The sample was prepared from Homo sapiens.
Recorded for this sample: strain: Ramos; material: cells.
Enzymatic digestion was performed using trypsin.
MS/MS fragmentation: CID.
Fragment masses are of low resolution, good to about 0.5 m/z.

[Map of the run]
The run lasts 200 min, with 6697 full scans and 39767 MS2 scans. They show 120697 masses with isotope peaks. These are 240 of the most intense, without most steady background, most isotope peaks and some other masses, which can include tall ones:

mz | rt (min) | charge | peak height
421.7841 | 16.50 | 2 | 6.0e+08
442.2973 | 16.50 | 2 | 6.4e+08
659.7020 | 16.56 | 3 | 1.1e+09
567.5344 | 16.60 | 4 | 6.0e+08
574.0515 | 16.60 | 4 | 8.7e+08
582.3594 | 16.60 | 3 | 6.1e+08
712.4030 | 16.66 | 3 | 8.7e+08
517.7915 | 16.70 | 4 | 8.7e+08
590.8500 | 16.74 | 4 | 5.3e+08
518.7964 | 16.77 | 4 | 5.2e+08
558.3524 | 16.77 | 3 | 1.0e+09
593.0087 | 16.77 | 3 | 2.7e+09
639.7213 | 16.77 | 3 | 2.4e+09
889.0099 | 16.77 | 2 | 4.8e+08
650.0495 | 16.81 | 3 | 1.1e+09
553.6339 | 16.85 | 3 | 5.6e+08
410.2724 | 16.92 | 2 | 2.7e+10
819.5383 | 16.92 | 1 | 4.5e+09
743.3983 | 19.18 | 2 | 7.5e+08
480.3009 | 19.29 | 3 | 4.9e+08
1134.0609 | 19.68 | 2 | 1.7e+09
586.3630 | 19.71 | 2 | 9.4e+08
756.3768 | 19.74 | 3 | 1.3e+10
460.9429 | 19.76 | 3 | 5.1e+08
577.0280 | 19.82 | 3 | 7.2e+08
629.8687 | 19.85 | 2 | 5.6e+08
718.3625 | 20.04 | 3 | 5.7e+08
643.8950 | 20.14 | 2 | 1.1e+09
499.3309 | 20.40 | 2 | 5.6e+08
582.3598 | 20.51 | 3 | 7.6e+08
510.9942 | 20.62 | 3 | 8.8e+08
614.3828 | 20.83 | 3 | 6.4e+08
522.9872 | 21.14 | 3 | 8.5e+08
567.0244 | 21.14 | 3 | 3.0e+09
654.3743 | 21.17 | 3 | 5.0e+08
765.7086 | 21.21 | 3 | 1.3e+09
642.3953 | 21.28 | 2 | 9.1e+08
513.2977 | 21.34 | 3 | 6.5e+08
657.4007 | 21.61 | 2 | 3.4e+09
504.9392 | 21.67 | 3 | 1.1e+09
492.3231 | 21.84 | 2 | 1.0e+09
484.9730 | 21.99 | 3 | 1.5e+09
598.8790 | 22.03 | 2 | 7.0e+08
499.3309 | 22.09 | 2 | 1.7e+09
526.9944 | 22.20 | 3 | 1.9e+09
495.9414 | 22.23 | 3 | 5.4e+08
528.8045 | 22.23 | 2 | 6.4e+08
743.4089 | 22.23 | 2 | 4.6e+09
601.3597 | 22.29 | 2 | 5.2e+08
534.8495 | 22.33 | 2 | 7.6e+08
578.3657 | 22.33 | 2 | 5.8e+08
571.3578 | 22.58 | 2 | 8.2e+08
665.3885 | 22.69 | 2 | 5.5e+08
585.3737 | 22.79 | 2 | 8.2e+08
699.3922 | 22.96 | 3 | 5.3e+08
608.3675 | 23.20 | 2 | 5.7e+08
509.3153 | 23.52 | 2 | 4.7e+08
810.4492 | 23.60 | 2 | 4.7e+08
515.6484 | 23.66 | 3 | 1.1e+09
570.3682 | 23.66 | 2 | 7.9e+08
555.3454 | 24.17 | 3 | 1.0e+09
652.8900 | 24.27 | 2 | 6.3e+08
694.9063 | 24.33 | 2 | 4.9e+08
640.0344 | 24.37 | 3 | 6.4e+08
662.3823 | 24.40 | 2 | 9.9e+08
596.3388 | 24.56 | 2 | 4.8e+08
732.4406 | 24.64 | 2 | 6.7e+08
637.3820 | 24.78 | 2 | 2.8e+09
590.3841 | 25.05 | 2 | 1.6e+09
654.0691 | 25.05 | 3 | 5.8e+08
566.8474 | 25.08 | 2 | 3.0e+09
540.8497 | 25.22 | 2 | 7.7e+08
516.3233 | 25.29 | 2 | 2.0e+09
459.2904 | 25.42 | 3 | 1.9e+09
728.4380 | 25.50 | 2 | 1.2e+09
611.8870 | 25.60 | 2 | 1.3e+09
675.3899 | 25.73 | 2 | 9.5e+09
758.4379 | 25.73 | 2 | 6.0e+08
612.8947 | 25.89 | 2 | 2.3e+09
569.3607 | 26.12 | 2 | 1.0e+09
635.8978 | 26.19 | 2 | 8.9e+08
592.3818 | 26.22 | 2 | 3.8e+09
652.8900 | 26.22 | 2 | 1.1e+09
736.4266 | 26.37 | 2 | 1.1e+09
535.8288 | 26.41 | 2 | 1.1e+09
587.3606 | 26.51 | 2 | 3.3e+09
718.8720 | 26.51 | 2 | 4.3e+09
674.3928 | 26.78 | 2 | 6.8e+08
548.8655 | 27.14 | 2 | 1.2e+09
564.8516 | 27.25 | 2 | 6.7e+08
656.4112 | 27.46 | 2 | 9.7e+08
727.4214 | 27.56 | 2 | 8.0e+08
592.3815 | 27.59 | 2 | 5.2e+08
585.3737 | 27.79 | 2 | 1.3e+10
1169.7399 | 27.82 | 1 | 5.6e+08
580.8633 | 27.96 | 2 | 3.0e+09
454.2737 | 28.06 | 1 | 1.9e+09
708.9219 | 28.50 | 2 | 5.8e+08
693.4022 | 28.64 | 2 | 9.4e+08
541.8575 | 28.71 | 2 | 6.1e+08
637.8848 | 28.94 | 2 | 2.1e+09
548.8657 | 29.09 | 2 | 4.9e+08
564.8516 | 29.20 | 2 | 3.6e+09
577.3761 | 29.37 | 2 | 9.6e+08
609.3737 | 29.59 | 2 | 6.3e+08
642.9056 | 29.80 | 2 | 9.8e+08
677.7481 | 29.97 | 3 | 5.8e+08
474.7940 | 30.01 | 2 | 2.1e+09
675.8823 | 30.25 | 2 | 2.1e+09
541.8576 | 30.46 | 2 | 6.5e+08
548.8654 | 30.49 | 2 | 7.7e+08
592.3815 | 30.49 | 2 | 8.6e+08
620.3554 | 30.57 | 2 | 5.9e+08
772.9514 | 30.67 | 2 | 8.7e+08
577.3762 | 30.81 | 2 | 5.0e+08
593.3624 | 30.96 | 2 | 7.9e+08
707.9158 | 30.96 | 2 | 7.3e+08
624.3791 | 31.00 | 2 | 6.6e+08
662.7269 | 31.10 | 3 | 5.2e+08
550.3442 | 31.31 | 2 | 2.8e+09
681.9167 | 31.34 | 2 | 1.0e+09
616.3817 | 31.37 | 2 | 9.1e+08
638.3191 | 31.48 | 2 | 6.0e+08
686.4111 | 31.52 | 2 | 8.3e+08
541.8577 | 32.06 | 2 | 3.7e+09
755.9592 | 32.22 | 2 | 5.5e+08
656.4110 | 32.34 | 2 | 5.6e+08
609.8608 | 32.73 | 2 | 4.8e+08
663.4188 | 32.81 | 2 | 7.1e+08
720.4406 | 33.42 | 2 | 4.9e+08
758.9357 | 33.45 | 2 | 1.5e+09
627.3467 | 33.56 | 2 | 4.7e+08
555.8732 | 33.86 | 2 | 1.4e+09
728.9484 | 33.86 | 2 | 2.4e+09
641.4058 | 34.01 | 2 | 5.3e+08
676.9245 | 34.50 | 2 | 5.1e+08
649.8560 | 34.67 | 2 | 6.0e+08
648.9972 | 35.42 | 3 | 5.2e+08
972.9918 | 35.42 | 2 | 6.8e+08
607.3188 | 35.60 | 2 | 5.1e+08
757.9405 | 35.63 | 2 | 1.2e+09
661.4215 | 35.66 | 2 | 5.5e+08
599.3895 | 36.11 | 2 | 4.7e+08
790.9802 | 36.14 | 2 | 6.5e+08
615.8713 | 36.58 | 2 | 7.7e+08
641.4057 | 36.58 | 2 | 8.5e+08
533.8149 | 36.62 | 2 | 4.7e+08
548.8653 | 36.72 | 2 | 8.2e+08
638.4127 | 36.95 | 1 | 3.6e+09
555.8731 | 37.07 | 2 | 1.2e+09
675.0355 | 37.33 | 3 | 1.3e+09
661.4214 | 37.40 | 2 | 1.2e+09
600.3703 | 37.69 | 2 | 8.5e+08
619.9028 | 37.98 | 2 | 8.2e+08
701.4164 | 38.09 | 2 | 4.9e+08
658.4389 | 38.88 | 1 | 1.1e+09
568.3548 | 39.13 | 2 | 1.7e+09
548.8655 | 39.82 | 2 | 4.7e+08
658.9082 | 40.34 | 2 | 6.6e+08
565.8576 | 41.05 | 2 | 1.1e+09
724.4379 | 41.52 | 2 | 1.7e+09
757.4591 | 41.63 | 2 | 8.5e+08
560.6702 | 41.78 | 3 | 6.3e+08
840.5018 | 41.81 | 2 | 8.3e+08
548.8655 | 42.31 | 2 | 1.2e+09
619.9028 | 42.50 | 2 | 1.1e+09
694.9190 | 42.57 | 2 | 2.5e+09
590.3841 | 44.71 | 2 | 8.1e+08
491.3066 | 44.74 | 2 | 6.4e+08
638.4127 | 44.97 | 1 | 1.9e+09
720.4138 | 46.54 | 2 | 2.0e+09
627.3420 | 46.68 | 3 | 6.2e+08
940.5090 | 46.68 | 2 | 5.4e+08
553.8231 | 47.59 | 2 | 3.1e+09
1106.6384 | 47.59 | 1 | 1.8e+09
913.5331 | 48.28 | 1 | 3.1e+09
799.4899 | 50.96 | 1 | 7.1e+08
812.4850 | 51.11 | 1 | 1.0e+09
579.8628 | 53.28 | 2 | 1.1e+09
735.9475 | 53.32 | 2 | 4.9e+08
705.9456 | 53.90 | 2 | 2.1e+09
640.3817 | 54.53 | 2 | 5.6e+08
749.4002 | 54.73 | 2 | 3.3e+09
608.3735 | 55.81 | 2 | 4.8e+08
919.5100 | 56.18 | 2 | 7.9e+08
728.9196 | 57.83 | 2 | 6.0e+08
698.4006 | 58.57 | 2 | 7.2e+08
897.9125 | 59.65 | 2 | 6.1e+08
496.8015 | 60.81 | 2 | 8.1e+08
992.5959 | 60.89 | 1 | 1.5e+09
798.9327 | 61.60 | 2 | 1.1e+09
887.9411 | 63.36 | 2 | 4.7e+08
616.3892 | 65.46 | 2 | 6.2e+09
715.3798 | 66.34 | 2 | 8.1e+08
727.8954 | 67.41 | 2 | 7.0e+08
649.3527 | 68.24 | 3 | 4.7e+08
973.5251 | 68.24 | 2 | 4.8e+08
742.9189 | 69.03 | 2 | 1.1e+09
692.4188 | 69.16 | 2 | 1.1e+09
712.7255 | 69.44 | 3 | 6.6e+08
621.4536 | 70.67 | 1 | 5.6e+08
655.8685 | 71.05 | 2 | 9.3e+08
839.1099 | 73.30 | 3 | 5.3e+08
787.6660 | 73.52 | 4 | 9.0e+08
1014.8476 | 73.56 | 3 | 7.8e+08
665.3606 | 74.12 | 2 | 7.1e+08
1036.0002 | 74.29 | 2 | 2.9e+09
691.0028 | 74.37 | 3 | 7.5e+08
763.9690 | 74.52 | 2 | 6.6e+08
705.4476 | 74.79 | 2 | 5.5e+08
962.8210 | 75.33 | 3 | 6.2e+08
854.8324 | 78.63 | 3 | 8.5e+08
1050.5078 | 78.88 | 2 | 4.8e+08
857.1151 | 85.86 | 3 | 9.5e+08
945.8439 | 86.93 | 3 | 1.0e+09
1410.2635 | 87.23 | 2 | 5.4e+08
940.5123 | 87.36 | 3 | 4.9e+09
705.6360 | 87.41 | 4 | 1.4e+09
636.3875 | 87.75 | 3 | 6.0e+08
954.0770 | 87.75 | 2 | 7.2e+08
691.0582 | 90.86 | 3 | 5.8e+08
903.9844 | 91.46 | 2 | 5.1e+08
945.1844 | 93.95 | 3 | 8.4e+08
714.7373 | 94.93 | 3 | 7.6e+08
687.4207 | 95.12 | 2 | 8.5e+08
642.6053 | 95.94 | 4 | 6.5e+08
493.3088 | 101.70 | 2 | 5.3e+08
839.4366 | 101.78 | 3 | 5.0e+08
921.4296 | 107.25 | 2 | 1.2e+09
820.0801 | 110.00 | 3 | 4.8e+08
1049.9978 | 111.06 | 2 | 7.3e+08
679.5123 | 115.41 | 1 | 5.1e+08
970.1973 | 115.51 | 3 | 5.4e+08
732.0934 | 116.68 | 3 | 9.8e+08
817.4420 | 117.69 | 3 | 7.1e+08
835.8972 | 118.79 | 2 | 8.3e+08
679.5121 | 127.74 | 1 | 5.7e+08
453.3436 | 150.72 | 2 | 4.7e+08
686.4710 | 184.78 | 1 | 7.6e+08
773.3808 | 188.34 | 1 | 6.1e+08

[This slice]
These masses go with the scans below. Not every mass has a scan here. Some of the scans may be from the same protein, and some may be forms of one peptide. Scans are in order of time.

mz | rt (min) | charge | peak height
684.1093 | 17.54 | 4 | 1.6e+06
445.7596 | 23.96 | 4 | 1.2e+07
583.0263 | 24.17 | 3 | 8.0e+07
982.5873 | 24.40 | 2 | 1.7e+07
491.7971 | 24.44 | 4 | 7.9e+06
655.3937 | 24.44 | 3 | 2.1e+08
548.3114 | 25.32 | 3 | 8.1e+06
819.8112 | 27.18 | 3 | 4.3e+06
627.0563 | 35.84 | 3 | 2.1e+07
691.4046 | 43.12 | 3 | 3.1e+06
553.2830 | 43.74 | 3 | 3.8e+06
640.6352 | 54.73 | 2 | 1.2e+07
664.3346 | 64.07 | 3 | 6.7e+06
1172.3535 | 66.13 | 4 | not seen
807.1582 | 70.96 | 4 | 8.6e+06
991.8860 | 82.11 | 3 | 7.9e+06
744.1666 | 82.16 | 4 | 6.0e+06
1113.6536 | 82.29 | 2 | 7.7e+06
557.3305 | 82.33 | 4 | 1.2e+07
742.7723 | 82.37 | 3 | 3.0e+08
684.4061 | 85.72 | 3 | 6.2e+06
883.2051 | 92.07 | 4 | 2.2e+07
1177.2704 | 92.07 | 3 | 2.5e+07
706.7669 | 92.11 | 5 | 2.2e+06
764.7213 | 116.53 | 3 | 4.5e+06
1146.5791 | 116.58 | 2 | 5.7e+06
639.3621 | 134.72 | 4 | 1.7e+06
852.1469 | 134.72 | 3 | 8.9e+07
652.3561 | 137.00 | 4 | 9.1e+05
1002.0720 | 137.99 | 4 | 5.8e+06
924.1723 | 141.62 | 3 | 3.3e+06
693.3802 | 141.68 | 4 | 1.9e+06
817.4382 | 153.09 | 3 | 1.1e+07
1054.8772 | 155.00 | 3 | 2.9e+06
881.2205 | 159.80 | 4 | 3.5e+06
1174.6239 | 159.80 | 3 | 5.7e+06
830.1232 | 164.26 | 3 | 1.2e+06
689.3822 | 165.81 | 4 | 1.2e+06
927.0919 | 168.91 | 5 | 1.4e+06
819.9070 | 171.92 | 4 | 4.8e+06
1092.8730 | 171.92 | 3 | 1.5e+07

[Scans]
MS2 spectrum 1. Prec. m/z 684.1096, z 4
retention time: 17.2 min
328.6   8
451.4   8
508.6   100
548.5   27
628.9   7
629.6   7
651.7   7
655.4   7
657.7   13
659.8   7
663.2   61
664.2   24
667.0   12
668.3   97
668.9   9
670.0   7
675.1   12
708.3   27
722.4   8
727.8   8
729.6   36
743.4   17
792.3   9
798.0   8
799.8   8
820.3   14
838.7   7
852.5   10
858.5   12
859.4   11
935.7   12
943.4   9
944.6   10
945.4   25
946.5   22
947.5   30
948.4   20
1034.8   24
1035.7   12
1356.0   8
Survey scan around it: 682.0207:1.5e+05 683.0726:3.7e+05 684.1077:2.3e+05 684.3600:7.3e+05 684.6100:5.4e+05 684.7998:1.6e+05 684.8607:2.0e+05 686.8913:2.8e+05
Assigned peaks: 548.5 is b2+, 729.6 is y17+++, 798.0 is b9-H2O++, 820.3 is b17+++, 935.7 is y8+, 943.4 is y14++, 1034.8 is y9+, 1035.7 is y9+ isotope, 1356.0 is y12+
Possible peptides:
* [TMTpro]-QDGPM[Oxidation]PK[TMTpro]PHSVSLNDTETR: 0.95
Protein: Vesicle-associated membrane protein-associated protein A (VAPA, Q9P0L0)

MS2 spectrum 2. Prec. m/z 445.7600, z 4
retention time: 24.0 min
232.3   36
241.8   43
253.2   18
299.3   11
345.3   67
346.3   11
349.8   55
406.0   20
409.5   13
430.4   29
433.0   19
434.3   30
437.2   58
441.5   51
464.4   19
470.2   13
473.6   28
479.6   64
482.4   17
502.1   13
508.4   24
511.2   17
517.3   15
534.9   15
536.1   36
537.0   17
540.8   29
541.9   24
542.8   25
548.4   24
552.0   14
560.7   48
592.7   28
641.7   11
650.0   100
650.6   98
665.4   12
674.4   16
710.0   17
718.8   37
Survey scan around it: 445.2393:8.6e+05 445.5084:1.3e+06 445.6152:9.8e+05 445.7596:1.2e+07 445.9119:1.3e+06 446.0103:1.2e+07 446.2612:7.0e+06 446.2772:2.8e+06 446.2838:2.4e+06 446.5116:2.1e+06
Assigned peaks: 232.3 is y2+, 241.8 is y4++, 299.3 is y5++, 345.3 is y3+, 433.0 is y8++, 434.3 is b1+, 441.5 is precursor-H2O++++, 464.4 is y4-H2O+, 479.6 is b10+++, 482.4 is y4+, 517.3 is b11+++, 536.1 is b7++, 548.4 is b2+, 560.7 is y10++, 592.7 is b8++, 650.0 is b9++, 718.8 is b10++
Possible peptides:
* [TMTpro]-ENLVRPGIDHLGR: 0.99
Protein: SR-related and CTD-associated factor 8 (SCAF8, Q9UPN6)

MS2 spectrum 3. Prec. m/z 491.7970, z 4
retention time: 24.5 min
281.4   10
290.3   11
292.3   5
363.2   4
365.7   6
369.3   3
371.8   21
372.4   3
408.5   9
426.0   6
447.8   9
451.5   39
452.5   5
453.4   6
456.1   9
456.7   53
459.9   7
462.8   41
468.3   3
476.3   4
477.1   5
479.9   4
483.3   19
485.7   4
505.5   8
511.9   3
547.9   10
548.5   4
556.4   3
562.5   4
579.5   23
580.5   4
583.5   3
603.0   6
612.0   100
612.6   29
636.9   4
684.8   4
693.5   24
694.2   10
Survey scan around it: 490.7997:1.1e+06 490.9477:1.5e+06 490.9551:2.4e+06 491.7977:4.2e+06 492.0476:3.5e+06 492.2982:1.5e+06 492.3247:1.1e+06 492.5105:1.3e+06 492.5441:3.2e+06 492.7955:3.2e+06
Assigned peaks: 290.3 is y2++, 371.8 is y3++, 451.5 is y1+, 452.5 is y1+ isotope, 483.3 is b3++, 547.9 is b4++, 579.5 is y2+, 580.5 is y2+ isotope, 612.0 is b5++, 693.5 is b6++
Possible peptides:
* [TMTpro]-K[TMTpro]LDEQYQK[TMTpro]: 0.99
Protein: Prefoldin subunit 3 (VBP1, P61758)

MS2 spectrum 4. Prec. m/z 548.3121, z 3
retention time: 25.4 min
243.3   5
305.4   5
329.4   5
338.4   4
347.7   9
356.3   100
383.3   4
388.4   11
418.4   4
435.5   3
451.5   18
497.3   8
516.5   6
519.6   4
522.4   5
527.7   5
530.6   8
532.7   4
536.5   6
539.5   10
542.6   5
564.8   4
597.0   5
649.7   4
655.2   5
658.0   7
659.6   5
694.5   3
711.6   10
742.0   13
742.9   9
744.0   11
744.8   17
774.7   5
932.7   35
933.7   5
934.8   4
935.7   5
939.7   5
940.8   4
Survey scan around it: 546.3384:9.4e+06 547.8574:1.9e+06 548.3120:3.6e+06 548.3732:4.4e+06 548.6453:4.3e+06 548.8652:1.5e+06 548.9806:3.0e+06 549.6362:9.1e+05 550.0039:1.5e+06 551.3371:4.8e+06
Assigned peaks: 243.3 is y4++, 329.4 is y3+, 356.3 is y6++, 418.4 is b1+, 658.0 is b9++, 659.6 is b3+, 711.6 is y6+, 932.7 is b6+, 933.7 is b6+ isotope
Possible peptides:
* [TMTpro]-LQLSADPERPGR: 0.90
Protein: Sharpin (SHARPIN, Q9H0F6)

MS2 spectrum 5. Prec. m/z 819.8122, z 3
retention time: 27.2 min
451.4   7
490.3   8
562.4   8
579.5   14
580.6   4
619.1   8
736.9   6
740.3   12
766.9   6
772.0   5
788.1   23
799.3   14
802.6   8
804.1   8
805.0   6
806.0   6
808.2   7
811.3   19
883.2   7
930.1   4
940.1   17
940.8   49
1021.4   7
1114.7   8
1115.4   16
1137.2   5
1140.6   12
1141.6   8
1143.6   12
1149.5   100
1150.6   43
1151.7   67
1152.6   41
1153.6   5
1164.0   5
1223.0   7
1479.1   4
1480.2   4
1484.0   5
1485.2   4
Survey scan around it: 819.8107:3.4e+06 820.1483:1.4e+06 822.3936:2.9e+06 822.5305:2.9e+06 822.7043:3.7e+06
Assigned peaks: 451.4 is y1+, 490.3 is b3++ or y5++, 562.4 is y2-NH3+, 579.5 is y2+, 580.6 is y2+ isotope, 619.1 is y7++, 740.3 is b7++ or y9++, 940.1 is b10++
Possible peptides:
* [TMTpro]-IK[TMTpro]ELEQEREDQK[TMTpro]: 0.90
Protein: Survival of motor neuron-related-splicing factor 30 (SMNDC1, O75940)

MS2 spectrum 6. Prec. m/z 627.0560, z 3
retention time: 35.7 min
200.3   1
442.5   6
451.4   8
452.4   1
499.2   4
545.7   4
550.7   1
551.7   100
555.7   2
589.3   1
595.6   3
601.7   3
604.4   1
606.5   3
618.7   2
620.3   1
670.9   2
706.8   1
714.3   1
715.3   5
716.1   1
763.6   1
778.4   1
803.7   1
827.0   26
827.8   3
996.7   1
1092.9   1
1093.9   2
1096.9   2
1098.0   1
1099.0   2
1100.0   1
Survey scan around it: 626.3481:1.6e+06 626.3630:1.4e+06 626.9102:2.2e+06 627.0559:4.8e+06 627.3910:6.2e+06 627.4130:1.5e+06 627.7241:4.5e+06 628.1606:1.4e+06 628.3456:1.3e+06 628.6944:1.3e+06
Assigned peaks: 451.4 is y1+, 555.7 is y4-H2O++, 715.3 is b6++
Possible peptides:
* [TMTpro]-FHYMLK[TMTpro]K[TMTpro]: 0.90
Protein: Nuclear receptor subfamily 1 group I member 2 (NR1I2, O75469)

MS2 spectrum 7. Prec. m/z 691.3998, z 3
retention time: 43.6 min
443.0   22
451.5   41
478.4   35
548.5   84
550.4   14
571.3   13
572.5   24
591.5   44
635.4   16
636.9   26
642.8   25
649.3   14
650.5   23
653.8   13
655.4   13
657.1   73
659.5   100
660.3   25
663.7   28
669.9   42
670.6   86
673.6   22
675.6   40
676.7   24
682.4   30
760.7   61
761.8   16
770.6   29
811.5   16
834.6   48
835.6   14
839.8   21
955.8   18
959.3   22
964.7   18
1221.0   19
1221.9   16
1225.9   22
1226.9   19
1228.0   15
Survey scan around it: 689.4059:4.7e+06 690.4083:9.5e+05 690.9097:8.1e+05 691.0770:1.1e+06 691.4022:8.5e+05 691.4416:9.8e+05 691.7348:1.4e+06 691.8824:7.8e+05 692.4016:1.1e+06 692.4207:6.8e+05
Assigned peaks: 443.0 is b6++, 451.5 is y1+, 478.4 is b7++, 550.4 is y2+, 591.5 is b9++, 657.1 is b10++, 663.7 is y3+, 760.7 is y4+, 761.8 is y4+ isotope, 811.5 is b13++, 955.8 is b7+
Possible peptides:
* [TMTpro]-SVAHGQAPEMPLVK[TMTpro]: 0.99
Protein: Lysine-rich nucleolar protein 1 (KNOP1, Q1ED39)

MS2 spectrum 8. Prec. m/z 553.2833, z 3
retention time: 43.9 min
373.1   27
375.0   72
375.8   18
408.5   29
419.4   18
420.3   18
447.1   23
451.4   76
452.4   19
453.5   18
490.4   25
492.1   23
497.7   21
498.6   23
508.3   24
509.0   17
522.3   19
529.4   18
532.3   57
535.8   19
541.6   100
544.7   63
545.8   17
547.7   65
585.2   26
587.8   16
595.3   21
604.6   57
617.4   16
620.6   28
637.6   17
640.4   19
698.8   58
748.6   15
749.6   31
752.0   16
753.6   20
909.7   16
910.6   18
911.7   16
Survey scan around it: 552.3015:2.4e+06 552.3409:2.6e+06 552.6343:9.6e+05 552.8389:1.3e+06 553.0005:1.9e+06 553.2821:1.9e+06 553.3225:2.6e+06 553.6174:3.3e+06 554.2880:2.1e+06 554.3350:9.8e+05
Assigned peaks: 419.4 is y3+, 420.3 is b1+, 490.4 is y4+, 547.7 is precursor-H2O+++, 585.2 is b7++, 620.6 is b8++, 640.4 is b3+, 753.6 is b4+
Possible peptides:
* [TMTpro]-DYGLYDHAMLR: 0.90
Protein: tRNA N(3)-cytidine methyltransferase METTL6 (METTL6, Q8TCB7)

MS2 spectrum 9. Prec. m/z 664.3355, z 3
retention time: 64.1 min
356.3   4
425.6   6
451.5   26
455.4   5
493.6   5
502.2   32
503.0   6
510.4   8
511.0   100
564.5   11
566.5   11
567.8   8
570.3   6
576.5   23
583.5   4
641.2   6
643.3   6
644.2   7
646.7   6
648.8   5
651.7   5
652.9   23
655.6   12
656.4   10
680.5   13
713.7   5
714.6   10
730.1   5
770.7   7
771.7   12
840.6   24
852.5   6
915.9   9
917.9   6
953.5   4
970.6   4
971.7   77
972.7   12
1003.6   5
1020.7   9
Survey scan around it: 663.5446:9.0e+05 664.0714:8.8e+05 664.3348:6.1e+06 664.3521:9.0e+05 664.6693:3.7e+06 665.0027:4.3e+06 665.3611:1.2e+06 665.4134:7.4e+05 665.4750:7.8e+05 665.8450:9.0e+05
Assigned peaks: 451.5 is y1+, 511.0 is y6++, 564.5 is b2+, 566.5 is y2+, 576.5 is y7++, 641.2 is y8++, 680.5 is y3+, 713.7 is b9++, 714.6 is y9++, 840.6 is b4+, 971.7 is b5+, 972.7 is b5+ isotope, 1003.6 is y6-NH3+, 1020.7 is y6+
Possible peptides:
* [TMTpro]-C[Carbamidomethyl]VFEMPNENDK[TMTpro]: 0.99
Protein: Vesicle-associated membrane protein-associated protein A (VAPA, Q9P0L0)

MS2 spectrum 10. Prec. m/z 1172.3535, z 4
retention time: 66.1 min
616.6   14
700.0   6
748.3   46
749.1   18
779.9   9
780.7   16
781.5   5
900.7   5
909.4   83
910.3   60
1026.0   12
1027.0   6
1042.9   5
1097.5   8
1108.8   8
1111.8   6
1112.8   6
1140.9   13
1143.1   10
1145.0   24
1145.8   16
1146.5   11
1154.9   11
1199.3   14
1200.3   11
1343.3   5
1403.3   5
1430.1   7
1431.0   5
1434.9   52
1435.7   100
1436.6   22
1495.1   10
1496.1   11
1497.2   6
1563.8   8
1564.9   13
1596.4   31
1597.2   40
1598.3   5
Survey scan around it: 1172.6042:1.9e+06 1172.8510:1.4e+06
Assigned peaks: none
Possible peptides: unassigned

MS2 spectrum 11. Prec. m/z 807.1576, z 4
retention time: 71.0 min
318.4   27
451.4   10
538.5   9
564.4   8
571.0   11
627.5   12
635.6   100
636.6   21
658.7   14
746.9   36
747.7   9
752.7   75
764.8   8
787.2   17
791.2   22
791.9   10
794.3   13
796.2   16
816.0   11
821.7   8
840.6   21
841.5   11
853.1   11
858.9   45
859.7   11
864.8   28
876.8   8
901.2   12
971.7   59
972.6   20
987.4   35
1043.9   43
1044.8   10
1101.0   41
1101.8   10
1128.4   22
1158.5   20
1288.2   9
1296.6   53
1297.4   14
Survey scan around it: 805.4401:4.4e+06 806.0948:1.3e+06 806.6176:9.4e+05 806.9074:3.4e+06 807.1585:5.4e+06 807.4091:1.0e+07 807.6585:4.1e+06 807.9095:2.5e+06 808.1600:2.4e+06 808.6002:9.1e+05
Relative to scan 9, the neutral mass is about 1234.62 Da heavier. Recurring here: that scan's b2+, b4+, b5+ and y1+. Shifted by that mass, divided by the ion's charge: scan 9's y6++ to 1128.4 (y14++ here).
Assigned peaks: 318.4 is y3++, 451.4 is y1+, 538.5 is y2+, 564.4 is b2+, 571.0 is y7++, 627.5 is y8++, 635.6 is y3+, 636.6 is y3+ isotope, 752.7 is y14+++, 764.8 is y4+, 840.6 is b4+, 841.5 is b4+ isotope, 901.2 is y10++, 971.7 is b5+, 972.6 is b5+ isotope, 987.4 is b11++, 1043.9 is b12++, 1101.0 is b13++, 1128.4 is y14++, 1158.5 is b14++
Possible peptides:
* [TMTpro]-C[Carbamidomethyl]VFEMPNENDK[TMTpro]LNDM[Oxidation]EPSK[TMTpro]: 0.98
Protein: Vesicle-associated membrane protein-associated protein A (VAPA, Q9P0L0)

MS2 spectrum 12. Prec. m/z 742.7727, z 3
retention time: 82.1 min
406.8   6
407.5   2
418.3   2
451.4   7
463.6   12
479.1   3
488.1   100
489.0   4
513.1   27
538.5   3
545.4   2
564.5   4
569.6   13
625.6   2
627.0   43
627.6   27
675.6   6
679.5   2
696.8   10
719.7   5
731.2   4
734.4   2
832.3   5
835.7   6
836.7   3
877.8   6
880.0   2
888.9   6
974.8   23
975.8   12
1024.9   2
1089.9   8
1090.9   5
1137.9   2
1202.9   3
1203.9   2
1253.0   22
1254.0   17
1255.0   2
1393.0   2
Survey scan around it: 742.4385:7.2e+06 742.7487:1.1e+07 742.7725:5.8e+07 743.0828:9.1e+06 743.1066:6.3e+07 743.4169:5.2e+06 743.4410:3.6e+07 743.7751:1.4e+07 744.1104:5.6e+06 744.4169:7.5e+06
Assigned peaks: 406.8 is b4++, 451.4 is y1+, 463.6 is b5++, 488.1 is y6++, 513.1 is b6++, 545.4 is y7++, 564.5 is y2+, 569.6 is b7++, 627.0 is b8++, 675.6 is b9++, 679.5 is y3+, 832.3 is b12++, 877.8 is y5+, 888.9 is b13++, 974.8 is y6+, 975.8 is y6+ isotope, 1024.9 is b6+, 1089.9 is y7+, 1090.9 is y7+ isotope, 1137.9 is b7+, 1202.9 is y8+, 1203.9 is y8+ isotope, 1253.0 is b8+, 1254.0 is b8+ isotope
Possible peptides:
* [TMTpro]-HEQILVLDPPTDLK[TMTpro]: 0.99
Protein: Vesicle-associated membrane protein-associated protein A (VAPA, Q9P0L0)

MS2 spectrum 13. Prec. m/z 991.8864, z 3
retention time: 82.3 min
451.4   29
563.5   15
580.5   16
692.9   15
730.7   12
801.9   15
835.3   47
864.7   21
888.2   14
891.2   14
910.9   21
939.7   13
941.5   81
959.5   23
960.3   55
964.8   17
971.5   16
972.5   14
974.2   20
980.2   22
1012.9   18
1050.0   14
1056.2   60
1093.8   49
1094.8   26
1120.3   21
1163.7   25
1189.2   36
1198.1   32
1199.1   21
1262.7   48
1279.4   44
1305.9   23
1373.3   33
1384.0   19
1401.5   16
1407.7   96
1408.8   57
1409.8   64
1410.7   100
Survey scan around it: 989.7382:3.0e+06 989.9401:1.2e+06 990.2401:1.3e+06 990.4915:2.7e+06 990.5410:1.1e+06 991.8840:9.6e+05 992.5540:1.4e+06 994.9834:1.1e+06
Assigned peaks: 451.4 is y1+, 563.5 is y2-NH3+ or y4++, 580.5 is y2+, 692.9 is y6++, 730.7 is b13-H2O++, 835.3 is y9++, 864.7 is b6+, 941.5 is y11++, 1012.9 is y3+, 1093.8 is b9+, 1094.8 is b9+ isotope, 1198.1 is b18++, 1305.9 is b11+, 1384.0 is y6+
Possible peptides:
* [TMTpro]-LC[Carbamidomethyl]ASGAGATPDTAIEEIK[TMTpro]EK[TMTpro]: 0.90
Protein: Cytosolic Fe-S cluster assembly factor NUBP1 (NUBP1, P53384)

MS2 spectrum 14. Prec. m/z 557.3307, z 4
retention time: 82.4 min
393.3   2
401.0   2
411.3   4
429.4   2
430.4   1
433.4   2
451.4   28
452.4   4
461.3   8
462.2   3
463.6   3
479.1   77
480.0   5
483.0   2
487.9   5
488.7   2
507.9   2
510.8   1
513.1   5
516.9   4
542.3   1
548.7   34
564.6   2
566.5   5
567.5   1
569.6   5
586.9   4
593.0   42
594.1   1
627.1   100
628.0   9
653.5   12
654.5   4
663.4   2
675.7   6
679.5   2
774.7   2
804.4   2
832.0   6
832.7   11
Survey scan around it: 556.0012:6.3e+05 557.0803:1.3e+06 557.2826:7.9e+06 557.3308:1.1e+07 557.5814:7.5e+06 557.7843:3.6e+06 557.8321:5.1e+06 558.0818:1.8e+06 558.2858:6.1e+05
Same neutral mass as scan 12, in a different charge state and at about the same time. Recurring here: that scan's b7++, b8++, b12++, y1+, y2+ and y6++.
Assigned peaks: 451.4 is y1+, 452.4 is y1+ isotope, 487.9 is y6++, 564.6 is y2+, 569.6 is b7++, 627.1 is b8++, 832.0 is b12++
Possible peptides:
* [TMTpro]-HEQILVLDPPTDLK[TMTpro]: 0.99
Protein: Vesicle-associated membrane protein-associated protein A (VAPA, Q9P0L0)

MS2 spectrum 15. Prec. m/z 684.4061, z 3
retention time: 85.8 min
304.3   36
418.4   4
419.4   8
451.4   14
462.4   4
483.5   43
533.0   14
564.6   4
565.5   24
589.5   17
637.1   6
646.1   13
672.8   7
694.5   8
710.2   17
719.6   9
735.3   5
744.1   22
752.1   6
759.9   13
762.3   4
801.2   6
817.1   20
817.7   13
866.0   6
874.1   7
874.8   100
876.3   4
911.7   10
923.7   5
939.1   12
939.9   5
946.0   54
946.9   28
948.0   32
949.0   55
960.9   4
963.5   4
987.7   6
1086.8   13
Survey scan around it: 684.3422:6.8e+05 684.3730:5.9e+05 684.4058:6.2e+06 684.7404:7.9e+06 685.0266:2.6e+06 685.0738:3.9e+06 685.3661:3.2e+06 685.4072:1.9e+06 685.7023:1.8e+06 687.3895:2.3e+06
Assigned peaks: 304.3 is y2+, 418.4 is b1+, 419.4 is y3+, 483.5 is b3++, 533.0 is b4++, 589.5 is b5++, 637.1 is b6-H2O++, 646.1 is b6++, 710.2 is b7++, 759.9 is b8++, 817.1 is b9++, 874.8 is b10++, 939.1 is b11++, 987.7 is y8+, 1086.8 is y9+
Possible peptides:
* [TMTpro]-LK[TMTpro]DVLLQVDDER: 0.99
Protein: Myosin-9 (MYH9, P35579)

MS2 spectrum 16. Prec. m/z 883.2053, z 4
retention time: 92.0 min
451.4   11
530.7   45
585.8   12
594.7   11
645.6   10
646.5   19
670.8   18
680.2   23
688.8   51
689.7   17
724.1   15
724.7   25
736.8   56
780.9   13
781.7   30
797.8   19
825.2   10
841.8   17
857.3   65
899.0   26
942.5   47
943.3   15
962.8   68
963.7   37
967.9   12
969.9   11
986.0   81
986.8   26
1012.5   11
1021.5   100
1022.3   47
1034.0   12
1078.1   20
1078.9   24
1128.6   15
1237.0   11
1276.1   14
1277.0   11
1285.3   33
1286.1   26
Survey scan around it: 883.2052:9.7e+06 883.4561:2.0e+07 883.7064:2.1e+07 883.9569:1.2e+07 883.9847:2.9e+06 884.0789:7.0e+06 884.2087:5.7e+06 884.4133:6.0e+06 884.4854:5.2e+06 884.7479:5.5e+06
Assigned peaks: 451.4 is y1+, 530.7 is y6++ or b7++, 594.7 is y7++, 646.5 is b3+, 688.8 is y9++, 724.1 is y10++, 724.7 is y3+, 797.8 is y11++, 942.5 is y14++, 962.8 is y5+ or b6+, 986.0 is y15++, 1021.5 is y16++, 1034.0 is b17-H2O++
Possible peptides:
* [TMTpro]-DLLSTQPSETLASSDSFASTQPTHSWK[TMTpro]: 0.99
Protein: Survival of motor neuron-related-splicing factor 30 (SMNDC1, O75940)

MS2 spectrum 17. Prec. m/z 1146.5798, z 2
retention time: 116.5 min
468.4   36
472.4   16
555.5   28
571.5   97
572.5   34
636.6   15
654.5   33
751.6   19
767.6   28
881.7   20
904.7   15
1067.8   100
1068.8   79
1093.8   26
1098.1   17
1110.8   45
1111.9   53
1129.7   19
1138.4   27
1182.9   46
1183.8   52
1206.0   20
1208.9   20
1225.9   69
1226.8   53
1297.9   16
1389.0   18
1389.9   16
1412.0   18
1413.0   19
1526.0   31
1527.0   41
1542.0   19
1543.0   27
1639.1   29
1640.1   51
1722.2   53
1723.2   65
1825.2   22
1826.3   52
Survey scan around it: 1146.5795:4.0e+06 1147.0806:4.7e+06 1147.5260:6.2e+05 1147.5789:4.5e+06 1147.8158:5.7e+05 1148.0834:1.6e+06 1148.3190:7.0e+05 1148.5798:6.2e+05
Assigned peaks: 468.4 is b1+, 472.4 is y4+, 555.5 is b2+, 571.5 is y5+, 572.5 is y5+ isotope, 636.6 is b3-H2O+, 654.5 is b3+, 767.6 is b4+, 881.7 is b5+, 904.7 is y8+, 1067.8 is y9+, 1068.8 is y9+ isotope, 1093.8 is b7-NH3+, 1110.8 is b7+, 1182.9 is y10+, 1208.9 is b8-NH3+, 1225.9 is b8+, 1226.8 is b8+ isotope, 1297.9 is y11+, 1389.0 is b9+, 1389.9 is b9+ isotope, 1412.0 is y12+, 1413.0 is y12+ isotope, 1526.0 is y13+, 1639.1 is y14+, 1722.2 is b12+, 1723.2 is b12+ isotope, 1825.2 is y16+
Possible peptides:
* [TMTpro]-YSVLNNDDYFADVSPLR: 0.99
Protein: Lysine-rich nucleolar protein 1 (KNOP1, Q1ED39)

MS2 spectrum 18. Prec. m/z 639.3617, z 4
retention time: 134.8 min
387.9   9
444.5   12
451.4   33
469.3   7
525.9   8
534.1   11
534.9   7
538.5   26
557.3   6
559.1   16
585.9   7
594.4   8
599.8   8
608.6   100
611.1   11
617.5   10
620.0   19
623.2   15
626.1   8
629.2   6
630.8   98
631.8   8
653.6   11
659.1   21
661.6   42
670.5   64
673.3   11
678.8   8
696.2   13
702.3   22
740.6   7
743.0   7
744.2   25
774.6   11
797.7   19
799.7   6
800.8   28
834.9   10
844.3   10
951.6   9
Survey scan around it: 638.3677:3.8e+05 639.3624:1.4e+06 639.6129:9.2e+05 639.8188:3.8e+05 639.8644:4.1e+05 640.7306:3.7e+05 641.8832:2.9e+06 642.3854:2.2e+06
Assigned peaks: 451.4 is y1+, 538.5 is y2+, 608.6 is b8++, 611.1 is y9-H2O++, 617.5 is a3+, 620.0 is y9++, 653.6 is y3+, 659.1 is b9++, 661.6 is y10-H2O++, 670.5 is y10++, 740.6 is y4+, 744.2 is b11++, 774.6 is b4+, 800.8 is b12++, 834.9 is y13++, 844.3 is b13++, 951.6 is b15++
Possible peptides:
* [TMTpro]-LQVELDNVTGLLSQSDSK[TMTpro]: 0.99
Protein: Myosin-9 (MYH9, P35579)

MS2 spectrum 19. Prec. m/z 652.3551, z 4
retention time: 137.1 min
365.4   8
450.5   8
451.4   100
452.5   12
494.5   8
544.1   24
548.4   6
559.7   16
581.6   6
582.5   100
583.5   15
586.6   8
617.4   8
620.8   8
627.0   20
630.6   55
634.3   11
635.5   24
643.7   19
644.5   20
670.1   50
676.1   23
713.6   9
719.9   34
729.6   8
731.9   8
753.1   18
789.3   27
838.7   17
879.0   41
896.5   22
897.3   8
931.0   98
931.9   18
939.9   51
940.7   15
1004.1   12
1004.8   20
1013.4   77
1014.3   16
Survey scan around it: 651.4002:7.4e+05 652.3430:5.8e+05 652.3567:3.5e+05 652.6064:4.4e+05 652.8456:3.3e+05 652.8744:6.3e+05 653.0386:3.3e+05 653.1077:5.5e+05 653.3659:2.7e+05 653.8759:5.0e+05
Assigned peaks: 365.4 is y3++, 451.4 is y1+, 452.5 is y1+ isotope, 494.5 is b9++, 544.1 is b10++, 582.5 is y2+, 583.5 is y2+ isotope, 617.4 is b11++, 627.0 is b17+++, 676.1 is b18+++, 729.6 is y3+, 731.9 is b13++, 789.3 is b14++, 838.7 is b15++, 896.5 is b16++, 939.9 is b17++, 1013.4 is b18++
Possible peptides:
* RLHLGIPEAVFVEDVDSFMK[TMTpro]: 0.99
Protein: Prefoldin subunit 3 (VBP1, P61758)

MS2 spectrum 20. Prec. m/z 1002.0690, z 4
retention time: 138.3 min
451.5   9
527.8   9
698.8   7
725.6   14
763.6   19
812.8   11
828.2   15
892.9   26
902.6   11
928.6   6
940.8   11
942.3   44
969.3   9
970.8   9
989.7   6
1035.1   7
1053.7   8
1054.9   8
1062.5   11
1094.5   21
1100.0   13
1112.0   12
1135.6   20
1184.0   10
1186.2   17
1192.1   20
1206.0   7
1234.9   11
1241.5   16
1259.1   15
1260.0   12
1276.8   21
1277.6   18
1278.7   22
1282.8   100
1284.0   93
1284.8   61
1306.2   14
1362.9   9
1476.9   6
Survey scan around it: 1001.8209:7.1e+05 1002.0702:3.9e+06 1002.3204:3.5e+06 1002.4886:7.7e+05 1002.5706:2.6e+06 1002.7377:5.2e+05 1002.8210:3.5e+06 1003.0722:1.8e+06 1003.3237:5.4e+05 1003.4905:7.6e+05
Assigned peaks: 451.5 is y1+, 698.8 is y7++, 725.6 is b4+, 812.8 is y9++, 828.2 is b10++, 892.9 is b11++, 940.8 is y3+, 942.3 is b12++, 969.3 is y12++, 970.8 is b13++, 1035.1 is b14++, 1062.5 is y14++, 1094.5 is y22+++, 1100.0 is b15++, 1112.0 is y15++, 1135.6 is b16++, 1184.0 is y5+, 1192.1 is b17++, 1241.5 is b18++, 1282.8 is y6+, 1284.0 is y6+ isotope, 1306.2 is b19++
Possible peptides:
* [TMTpro]-SGFEPASLK[TMTpro]EEVGEEAIVELVENGK[TMTpro]K[TMTpro]: 0.99
Protein: Myosin-9 (MYH9, P35579)

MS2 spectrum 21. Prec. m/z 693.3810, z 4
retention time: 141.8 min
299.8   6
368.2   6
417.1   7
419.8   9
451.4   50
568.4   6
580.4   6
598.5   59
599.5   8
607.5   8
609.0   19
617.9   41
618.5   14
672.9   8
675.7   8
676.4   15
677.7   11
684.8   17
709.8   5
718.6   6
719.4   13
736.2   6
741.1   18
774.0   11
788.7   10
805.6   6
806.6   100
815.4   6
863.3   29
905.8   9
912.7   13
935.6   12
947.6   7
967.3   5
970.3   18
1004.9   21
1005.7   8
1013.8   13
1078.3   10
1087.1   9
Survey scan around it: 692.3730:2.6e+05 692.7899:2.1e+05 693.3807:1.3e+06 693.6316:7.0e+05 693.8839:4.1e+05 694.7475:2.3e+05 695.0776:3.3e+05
Assigned peaks: 299.8 is y2++, 419.8 is b5++, 451.4 is y1+, 568.4 is b8++, 580.4 is y2-H2O+, 598.5 is y2+, 599.5 is y2+ isotope, 609.0 is b9-H2O++, 617.9 is b9++, 741.1 is b11++, 805.6 is b12++, 815.4 is y4-NH3+, 863.3 is b13++, 912.7 is b14++, 935.6 is b6+, 947.6 is y5+, 967.3 is y14++, 970.3 is b15++, 1004.9 is b16-H2O++, 1013.8 is b16++, 1078.3 is b17-H2O++, 1087.1 is b17++
Possible peptides:
* [TMTpro]-LHLGIPEAVFVEDVDSFM[Oxidation]K[TMTpro]: 0.99
Protein: Prefoldin subunit 3 (VBP1, P61758)

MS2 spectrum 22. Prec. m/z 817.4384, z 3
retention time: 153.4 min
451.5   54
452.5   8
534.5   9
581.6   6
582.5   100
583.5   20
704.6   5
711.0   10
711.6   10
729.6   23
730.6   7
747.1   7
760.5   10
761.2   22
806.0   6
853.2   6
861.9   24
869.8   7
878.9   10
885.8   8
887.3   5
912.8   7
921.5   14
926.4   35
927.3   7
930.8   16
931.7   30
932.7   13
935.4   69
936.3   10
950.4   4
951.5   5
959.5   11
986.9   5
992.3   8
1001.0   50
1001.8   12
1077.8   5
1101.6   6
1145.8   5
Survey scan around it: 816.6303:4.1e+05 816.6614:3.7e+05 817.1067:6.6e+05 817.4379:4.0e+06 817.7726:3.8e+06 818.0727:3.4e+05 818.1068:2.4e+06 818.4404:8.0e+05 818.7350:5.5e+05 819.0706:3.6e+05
Relative to scan 19, this peptide measures about 156.10 Da lighter. Shared peaks include scan 19's y1+, y2+ and y3+. Moved by the same mass, divided by the ion's charge: that scan's b14++ to 711.0 (b13++ here), b17++ to 861.9 (b16++ here), b18++ to 935.4 (b17++ here).
Assigned peaks: 451.5 is y1+, 452.5 is y1+ isotope, 534.5 is b5+, 582.5 is y2+, 583.5 is y2+ isotope, 711.0 is b13++, 729.6 is y3+, 730.6 is y3+ isotope, 760.5 is b7+ or b14++, 761.2 is y10++, 861.9 is b16++, 912.8 is b9-H2O+, 926.4 is b17-H2O++, 930.8 is b9+, 931.7 is y5+, 932.7 is y5+ isotope, 935.4 is b17++, 959.5 is y14++, 1001.0 is b18++, 1077.8 is b10+, 1145.8 is y7+
Possible peptides:
* LHLGIPEAVFVEDVDSFMK[TMTpro]: 0.99
Protein: Prefoldin subunit 3 (VBP1, P61758)

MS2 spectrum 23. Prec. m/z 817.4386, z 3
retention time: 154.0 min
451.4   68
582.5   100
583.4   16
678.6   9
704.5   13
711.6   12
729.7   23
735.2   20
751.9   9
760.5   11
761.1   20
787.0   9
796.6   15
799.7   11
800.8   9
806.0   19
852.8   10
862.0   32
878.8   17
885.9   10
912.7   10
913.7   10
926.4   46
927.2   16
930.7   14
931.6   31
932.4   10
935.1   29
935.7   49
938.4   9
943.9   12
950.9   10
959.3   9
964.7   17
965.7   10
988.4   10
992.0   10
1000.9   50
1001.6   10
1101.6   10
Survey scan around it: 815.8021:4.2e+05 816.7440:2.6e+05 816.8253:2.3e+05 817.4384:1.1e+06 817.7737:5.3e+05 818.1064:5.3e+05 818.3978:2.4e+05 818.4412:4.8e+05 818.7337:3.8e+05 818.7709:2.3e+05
The same precursor as scan 22. The peaks in common include scan 22's b9+, b17++, b18++, y1+, y2+, y3+, y5+ and y14++.
Assigned peaks: 451.4 is y1+, 582.5 is y2+, 583.4 is y2+ isotope, 729.7 is y3+, 760.5 is b7+ or b14++, 852.8 is b16-H2O++, 930.7 is b9+, 931.6 is y5+, 932.4 is y5+ isotope, 935.1 is b17++, 959.3 is y14++, 1000.9 is b18++
Possible peptides:
* LHLGIPEAVFVEDVDSFMK[TMTpro]: 0.85
Protein: Prefoldin subunit 3 (VBP1, P61758)

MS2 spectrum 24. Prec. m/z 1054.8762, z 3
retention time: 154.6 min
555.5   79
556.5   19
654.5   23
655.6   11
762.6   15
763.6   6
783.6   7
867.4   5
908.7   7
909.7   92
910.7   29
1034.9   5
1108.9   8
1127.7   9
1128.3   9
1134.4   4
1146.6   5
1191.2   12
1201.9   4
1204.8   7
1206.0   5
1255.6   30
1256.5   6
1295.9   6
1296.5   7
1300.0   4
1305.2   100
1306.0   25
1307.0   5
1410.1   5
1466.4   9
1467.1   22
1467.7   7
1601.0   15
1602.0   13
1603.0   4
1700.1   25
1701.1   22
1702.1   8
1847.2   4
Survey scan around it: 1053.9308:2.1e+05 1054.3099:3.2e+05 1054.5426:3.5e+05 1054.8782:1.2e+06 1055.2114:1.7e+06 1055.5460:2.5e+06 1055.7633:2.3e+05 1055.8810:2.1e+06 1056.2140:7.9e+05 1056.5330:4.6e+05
Assigned peaks: 555.5 is y5+, 556.5 is y5+ isotope, 654.5 is y6+, 655.6 is y6+ isotope, 762.6 is b4+, 783.6 is y7+, 867.4 is b14++, 909.7 is b5+, 910.7 is b5+ isotope, 1127.7 is y21++, 1134.4 is b18++, 1204.8 is b8+, 1206.0 is b8+ isotope, 1255.6 is b20++, 1295.9 is b21-H2O++, 1300.0 is y11+, 1410.1 is b23++, 1466.4 is b24++
Possible peptides:
* [TMTpro]-ESQIFPPTTGGAELMC[Carbamidomethyl]QDLEVPLLGR: 0.90
Protein: Cytosolic Fe-S cluster assembly factor NUBP1 (NUBP1, P53384)

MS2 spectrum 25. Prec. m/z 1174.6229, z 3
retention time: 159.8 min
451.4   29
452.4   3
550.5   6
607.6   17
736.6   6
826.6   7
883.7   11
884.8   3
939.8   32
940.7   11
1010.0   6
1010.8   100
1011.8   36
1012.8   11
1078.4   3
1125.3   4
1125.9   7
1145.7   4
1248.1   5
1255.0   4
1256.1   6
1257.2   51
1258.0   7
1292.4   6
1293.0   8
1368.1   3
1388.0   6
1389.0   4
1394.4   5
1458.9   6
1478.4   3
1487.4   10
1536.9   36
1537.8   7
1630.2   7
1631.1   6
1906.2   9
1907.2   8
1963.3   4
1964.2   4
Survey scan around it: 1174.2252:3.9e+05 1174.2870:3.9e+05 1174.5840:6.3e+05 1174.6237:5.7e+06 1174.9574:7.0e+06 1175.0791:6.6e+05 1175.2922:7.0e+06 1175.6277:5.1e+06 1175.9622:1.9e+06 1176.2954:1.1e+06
Assigned peaks: 451.4 is y1+, 452.4 is y1+ isotope, 550.5 is y2+, 607.6 is y3+, 736.6 is y4+, 826.6 is b5+, 883.7 is y5+, 939.8 is b6+, 940.7 is b6+ isotope, 1010.8 is b7+, 1011.8 is b7+ isotope, 1078.4 is b18++, 1255.0 is y8+, 1256.1 is b21++, 1292.4 is y21++, 1368.1 is y9+
Possible peptides:
* [TMTpro]-GTVTYIAPPGNYDTSDVVLELEFEGVK[TMTpro]: 0.99
Protein: V-type proton ATPase catalytic subunit A (ATP6V1A, P38606)

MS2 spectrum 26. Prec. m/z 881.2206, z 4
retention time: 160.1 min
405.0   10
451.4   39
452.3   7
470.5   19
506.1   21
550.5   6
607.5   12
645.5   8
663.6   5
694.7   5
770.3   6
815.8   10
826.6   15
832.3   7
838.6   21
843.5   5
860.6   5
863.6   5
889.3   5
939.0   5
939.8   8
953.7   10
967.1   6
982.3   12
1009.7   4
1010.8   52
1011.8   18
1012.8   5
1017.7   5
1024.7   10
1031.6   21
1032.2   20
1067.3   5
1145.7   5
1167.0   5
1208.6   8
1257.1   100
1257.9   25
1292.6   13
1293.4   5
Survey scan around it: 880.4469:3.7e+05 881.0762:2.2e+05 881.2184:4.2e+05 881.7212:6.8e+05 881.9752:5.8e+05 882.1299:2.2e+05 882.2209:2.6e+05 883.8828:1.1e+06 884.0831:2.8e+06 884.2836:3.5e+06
Same neutral mass as scan 25, in a different charge state and at about the same time. Shared peaks include that scan's b5+, b7+, y1+, y2+, y3+ and y21++.
Assigned peaks: 451.4 is y1+, 452.3 is y1+ isotope, 470.5 is b6++, 506.1 is b7++, 550.5 is y2+, 607.5 is y3+, 645.5 is b4-H2O+, 663.6 is b4+, 826.6 is b5+, 1010.8 is b7+, 1011.8 is b7+ isotope, 1257.1 is y20++, 1292.6 is y21++
Possible peptides:
* [TMTpro]-GTVTYIAPPGNYDTSDVVLELEFEGVK[TMTpro]: 0.90
Protein: V-type proton ATPase catalytic subunit A (ATP6V1A, P38606)

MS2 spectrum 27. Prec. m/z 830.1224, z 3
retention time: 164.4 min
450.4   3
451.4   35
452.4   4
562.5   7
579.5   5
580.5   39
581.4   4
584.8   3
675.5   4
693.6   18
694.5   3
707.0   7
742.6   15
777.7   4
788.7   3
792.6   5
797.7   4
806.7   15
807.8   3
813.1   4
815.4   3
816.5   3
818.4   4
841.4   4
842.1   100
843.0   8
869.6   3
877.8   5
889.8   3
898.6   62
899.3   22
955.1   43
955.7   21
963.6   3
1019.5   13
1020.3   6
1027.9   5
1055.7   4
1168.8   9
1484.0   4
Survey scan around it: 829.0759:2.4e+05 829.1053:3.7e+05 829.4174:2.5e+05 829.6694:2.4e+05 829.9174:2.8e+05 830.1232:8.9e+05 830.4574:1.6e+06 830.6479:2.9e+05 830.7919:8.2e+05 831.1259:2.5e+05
Assigned peaks: 451.4 is y1+, 452.4 is y1+ isotope, 562.5 is y2-H2O+, 580.5 is y2+, 581.4 is y2+ isotope, 675.5 is y3-H2O+, 693.6 is y3+, 694.5 is y3+ isotope, 707.0 is b9++, 742.6 is b10++, 777.7 is b4+, 788.7 is y4-H2O+, 797.7 is b11-H2O++, 806.7 is y4+, 807.8 is y4+ isotope, 842.1 is b12++, 877.8 is y5+, 898.6 is b13++, 955.1 is b14++, 1019.5 is b15++, 1055.7 is b6+, 1168.8 is b7+, 1484.0 is b10+
Possible peptides:
* [TMTpro]-VMLEYDIDEAQALLEK[TMTpro]: 0.99
Protein: Prefoldin subunit 3 (VBP1, P61758)

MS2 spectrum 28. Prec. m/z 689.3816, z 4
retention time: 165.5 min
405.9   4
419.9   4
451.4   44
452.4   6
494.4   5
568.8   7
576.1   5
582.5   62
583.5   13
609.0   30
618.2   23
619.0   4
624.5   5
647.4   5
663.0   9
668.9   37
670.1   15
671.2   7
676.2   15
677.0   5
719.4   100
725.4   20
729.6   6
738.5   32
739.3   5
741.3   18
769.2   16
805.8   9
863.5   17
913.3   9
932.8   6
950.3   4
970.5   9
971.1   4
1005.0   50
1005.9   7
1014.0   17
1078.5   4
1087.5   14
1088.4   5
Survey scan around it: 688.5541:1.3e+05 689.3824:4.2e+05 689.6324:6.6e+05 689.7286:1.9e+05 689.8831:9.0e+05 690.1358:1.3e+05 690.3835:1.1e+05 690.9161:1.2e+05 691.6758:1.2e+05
Compared with scan 23, this peptide measures about 304.20 Da heavier. The peaks in common include scan 23's y1+, y2+ and y3+. Moved by the same mass, divided by the ion's charge: scan 23's b17++ to 1087.5.
Assigned peaks: 419.9 is b5++, 451.4 is y1+, 452.4 is y1+ isotope, 582.5 is y2+, 583.5 is y2+ isotope, 609.0 is b9-H2O++, 618.2 is b9++, 725.4 is b4+, 729.6 is y3+, 741.3 is b11++, 805.8 is b12++, 863.5 is b13++, 970.5 is b15++, 1014.0 is b16++, 1087.5 is b17++
Possible peptides:
* [TMTpro]-LHLGIPEAVFVEDVDSFMK[TMTpro]: 0.99
Protein: Prefoldin subunit 3 (VBP1, P61758)

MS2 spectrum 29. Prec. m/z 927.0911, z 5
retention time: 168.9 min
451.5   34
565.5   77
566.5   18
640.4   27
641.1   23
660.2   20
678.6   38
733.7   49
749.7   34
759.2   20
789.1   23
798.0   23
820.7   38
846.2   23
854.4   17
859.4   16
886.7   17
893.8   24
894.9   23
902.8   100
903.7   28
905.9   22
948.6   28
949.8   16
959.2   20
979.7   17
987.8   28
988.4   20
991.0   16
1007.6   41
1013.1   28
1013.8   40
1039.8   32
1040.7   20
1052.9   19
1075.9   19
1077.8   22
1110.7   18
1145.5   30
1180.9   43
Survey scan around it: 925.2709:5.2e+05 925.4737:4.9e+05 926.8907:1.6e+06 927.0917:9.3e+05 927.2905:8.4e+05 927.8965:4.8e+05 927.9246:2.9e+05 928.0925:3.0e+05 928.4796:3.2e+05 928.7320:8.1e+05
Assigned peaks: none
Possible peptides: none found

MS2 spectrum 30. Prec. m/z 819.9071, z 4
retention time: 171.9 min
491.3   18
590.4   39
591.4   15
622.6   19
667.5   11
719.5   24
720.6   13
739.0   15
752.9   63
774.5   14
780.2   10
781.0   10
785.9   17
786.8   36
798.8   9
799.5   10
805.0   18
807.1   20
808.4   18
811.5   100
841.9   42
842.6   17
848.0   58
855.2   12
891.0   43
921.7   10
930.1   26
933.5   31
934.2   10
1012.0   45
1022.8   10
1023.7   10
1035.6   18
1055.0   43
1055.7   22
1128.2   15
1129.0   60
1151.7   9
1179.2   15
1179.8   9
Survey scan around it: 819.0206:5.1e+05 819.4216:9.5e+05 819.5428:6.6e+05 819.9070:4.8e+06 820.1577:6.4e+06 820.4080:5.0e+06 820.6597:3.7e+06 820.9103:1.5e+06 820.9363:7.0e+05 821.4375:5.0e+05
Assigned peaks: 491.3 is y4+, 590.4 is y5+, 591.4 is y5+ isotope, 719.5 is y6+, 720.6 is y6+ isotope, 855.2 is b12++, 921.7 is y8+, 1022.8 is y9+, 1055.0 is b15++, 1128.2 is b16++
Possible peptides:
* [TMTpro]-NLDSLEEDLDFLRDQFTTTEVNMAR: 0.90
Protein: Prefoldin subunit 3 (VBP1, P61758)

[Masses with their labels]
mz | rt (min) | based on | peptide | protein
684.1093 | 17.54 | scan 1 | [TMTpro]-QDGPM[Oxidation]PK[TMTpro]PHSVSLNDTETR | VAPA
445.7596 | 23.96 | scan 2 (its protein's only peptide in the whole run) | [TMTpro]-ENLVRPGIDHLGR | SCAF8 (rests on one peptide)
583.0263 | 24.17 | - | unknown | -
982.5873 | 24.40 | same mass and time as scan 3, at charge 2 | [TMTpro]-K[TMTpro]LDEQYQK[TMTpro] | VBP1
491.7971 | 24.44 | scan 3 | [TMTpro]-K[TMTpro]LDEQYQK[TMTpro] | VBP1
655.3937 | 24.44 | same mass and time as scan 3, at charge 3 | [TMTpro]-K[TMTpro]LDEQYQK[TMTpro] | VBP1
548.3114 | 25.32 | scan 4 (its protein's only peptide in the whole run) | [TMTpro]-LQLSADPERPGR | SHARPIN (rests on one peptide)
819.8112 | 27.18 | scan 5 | [TMTpro]-IK[TMTpro]ELEQEREDQK[TMTpro] | SMNDC1
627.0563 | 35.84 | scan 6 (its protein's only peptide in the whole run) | [TMTpro]-FHYMLK[TMTpro]K[TMTpro] | NR1I2 (rests on one peptide)
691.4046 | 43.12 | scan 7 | [TMTpro]-SVAHGQAPEMPLVK[TMTpro] | KNOP1
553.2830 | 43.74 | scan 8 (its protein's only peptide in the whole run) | [TMTpro]-DYGLYDHAMLR | METTL6 (rests on one peptide)
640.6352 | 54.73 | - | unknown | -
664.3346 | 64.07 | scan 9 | [TMTpro]-C[Carbamidomethyl]VFEMPNENDK[TMTpro] | VAPA
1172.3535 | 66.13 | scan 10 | unknown | -
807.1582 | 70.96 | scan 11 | [TMTpro]-C[Carbamidomethyl]VFEMPNENDK[TMTpro]LNDM[Oxidation]EPSK[TMTpro] | VAPA
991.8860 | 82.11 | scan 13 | [TMTpro]-LC[Carbamidomethyl]ASGAGATPDTAIEEIK[TMTpro]EK[TMTpro] | NUBP1
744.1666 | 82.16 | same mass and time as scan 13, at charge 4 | [TMTpro]-LC[Carbamidomethyl]ASGAGATPDTAIEEIK[TMTpro]EK[TMTpro] | NUBP1
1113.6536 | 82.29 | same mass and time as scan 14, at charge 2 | [TMTpro]-HEQILVLDPPTDLK[TMTpro] | VAPA
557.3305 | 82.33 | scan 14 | [TMTpro]-HEQILVLDPPTDLK[TMTpro] | VAPA
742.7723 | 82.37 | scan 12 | [TMTpro]-HEQILVLDPPTDLK[TMTpro] | VAPA
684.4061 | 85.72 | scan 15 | [TMTpro]-LK[TMTpro]DVLLQVDDER | MYH9
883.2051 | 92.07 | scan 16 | [TMTpro]-DLLSTQPSETLASSDSFASTQPTHSWK[TMTpro] | SMNDC1
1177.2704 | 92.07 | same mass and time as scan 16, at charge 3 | [TMTpro]-DLLSTQPSETLASSDSFASTQPTHSWK[TMTpro] | SMNDC1
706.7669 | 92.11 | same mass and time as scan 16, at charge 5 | [TMTpro]-DLLSTQPSETLASSDSFASTQPTHSWK[TMTpro] | SMNDC1
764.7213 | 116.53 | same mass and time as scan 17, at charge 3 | [TMTpro]-YSVLNNDDYFADVSPLR | KNOP1
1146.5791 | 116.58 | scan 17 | [TMTpro]-YSVLNNDDYFADVSPLR | KNOP1
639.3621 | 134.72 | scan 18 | [TMTpro]-LQVELDNVTGLLSQSDSK[TMTpro] | MYH9
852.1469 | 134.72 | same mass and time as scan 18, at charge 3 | [TMTpro]-LQVELDNVTGLLSQSDSK[TMTpro] | MYH9
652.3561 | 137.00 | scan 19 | RLHLGIPEAVFVEDVDSFMK[TMTpro] | VBP1
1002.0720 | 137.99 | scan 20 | [TMTpro]-SGFEPASLK[TMTpro]EEVGEEAIVELVENGK[TMTpro]K[TMTpro] | MYH9
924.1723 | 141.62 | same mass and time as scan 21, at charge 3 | [TMTpro]-LHLGIPEAVFVEDVDSFM[Oxidation]K[TMTpro] | VBP1
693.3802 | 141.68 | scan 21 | [TMTpro]-LHLGIPEAVFVEDVDSFM[Oxidation]K[TMTpro] | VBP1
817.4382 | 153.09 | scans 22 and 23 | LHLGIPEAVFVEDVDSFMK[TMTpro] | VBP1
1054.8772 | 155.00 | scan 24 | [TMTpro]-ESQIFPPTTGGAELMC[Carbamidomethyl]QDLEVPLLGR | NUBP1
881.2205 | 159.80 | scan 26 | [TMTpro]-GTVTYIAPPGNYDTSDVVLELEFEGVK[TMTpro] | ATP6V1A
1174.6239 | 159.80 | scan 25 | [TMTpro]-GTVTYIAPPGNYDTSDVVLELEFEGVK[TMTpro] | ATP6V1A
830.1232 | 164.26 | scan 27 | [TMTpro]-VMLEYDIDEAQALLEK[TMTpro] | VBP1
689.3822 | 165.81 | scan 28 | [TMTpro]-LHLGIPEAVFVEDVDSFMK[TMTpro] | VBP1
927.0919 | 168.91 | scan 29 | unknown | -
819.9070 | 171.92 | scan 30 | [TMTpro]-NLDSLEEDLDFLRDQFTTTEVNMAR | VBP1
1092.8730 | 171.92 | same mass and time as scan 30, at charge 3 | [TMTpro]-NLDSLEEDLDFLRDQFTTTEVNMAR | VBP1

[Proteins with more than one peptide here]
- Scans 1, 9, 11, 12 and 14: 4 peptides of Vesicle-associated membrane protein-associated protein A (VAPA, Q9P0L0). These scans cover residues 11-24, 128-146 and 155-173 of its 249 residues.
- Scans 3, 19, 21, 22, 23, 27, 28 and 30: 5 peptides of Prefoldin subunit 3 (VBP1, P61758). These scans cover residues 20-39, 52-59, 131-146 and 154-178 of its 197 residues.
- Scans 5 and 16: 2 peptides of Survival of motor neuron-related-splicing factor 30 (SMNDC1, O75940). These scans cover residues 48-74 and 164-175 of its 238 residues.
- Scans 7 and 17: 2 peptides of Lysine-rich nucleolar protein 1 (KNOP1, Q1ED39). These scans cover residues 29-45 and 52-65 of its 458 residues.
- Scans 13 and 24: 2 peptides of Cytosolic Fe-S cluster assembly factor NUBP1 (NUBP1, P53384). These scans cover residues 30-49 and 241-266 of its 320 residues.
- Scans 15, 18 and 20: 3 peptides of Myosin-9 (MYH9, P35579). These scans cover residues 39-64, 1278-1295 and 1844-1855 of its 1960 residues.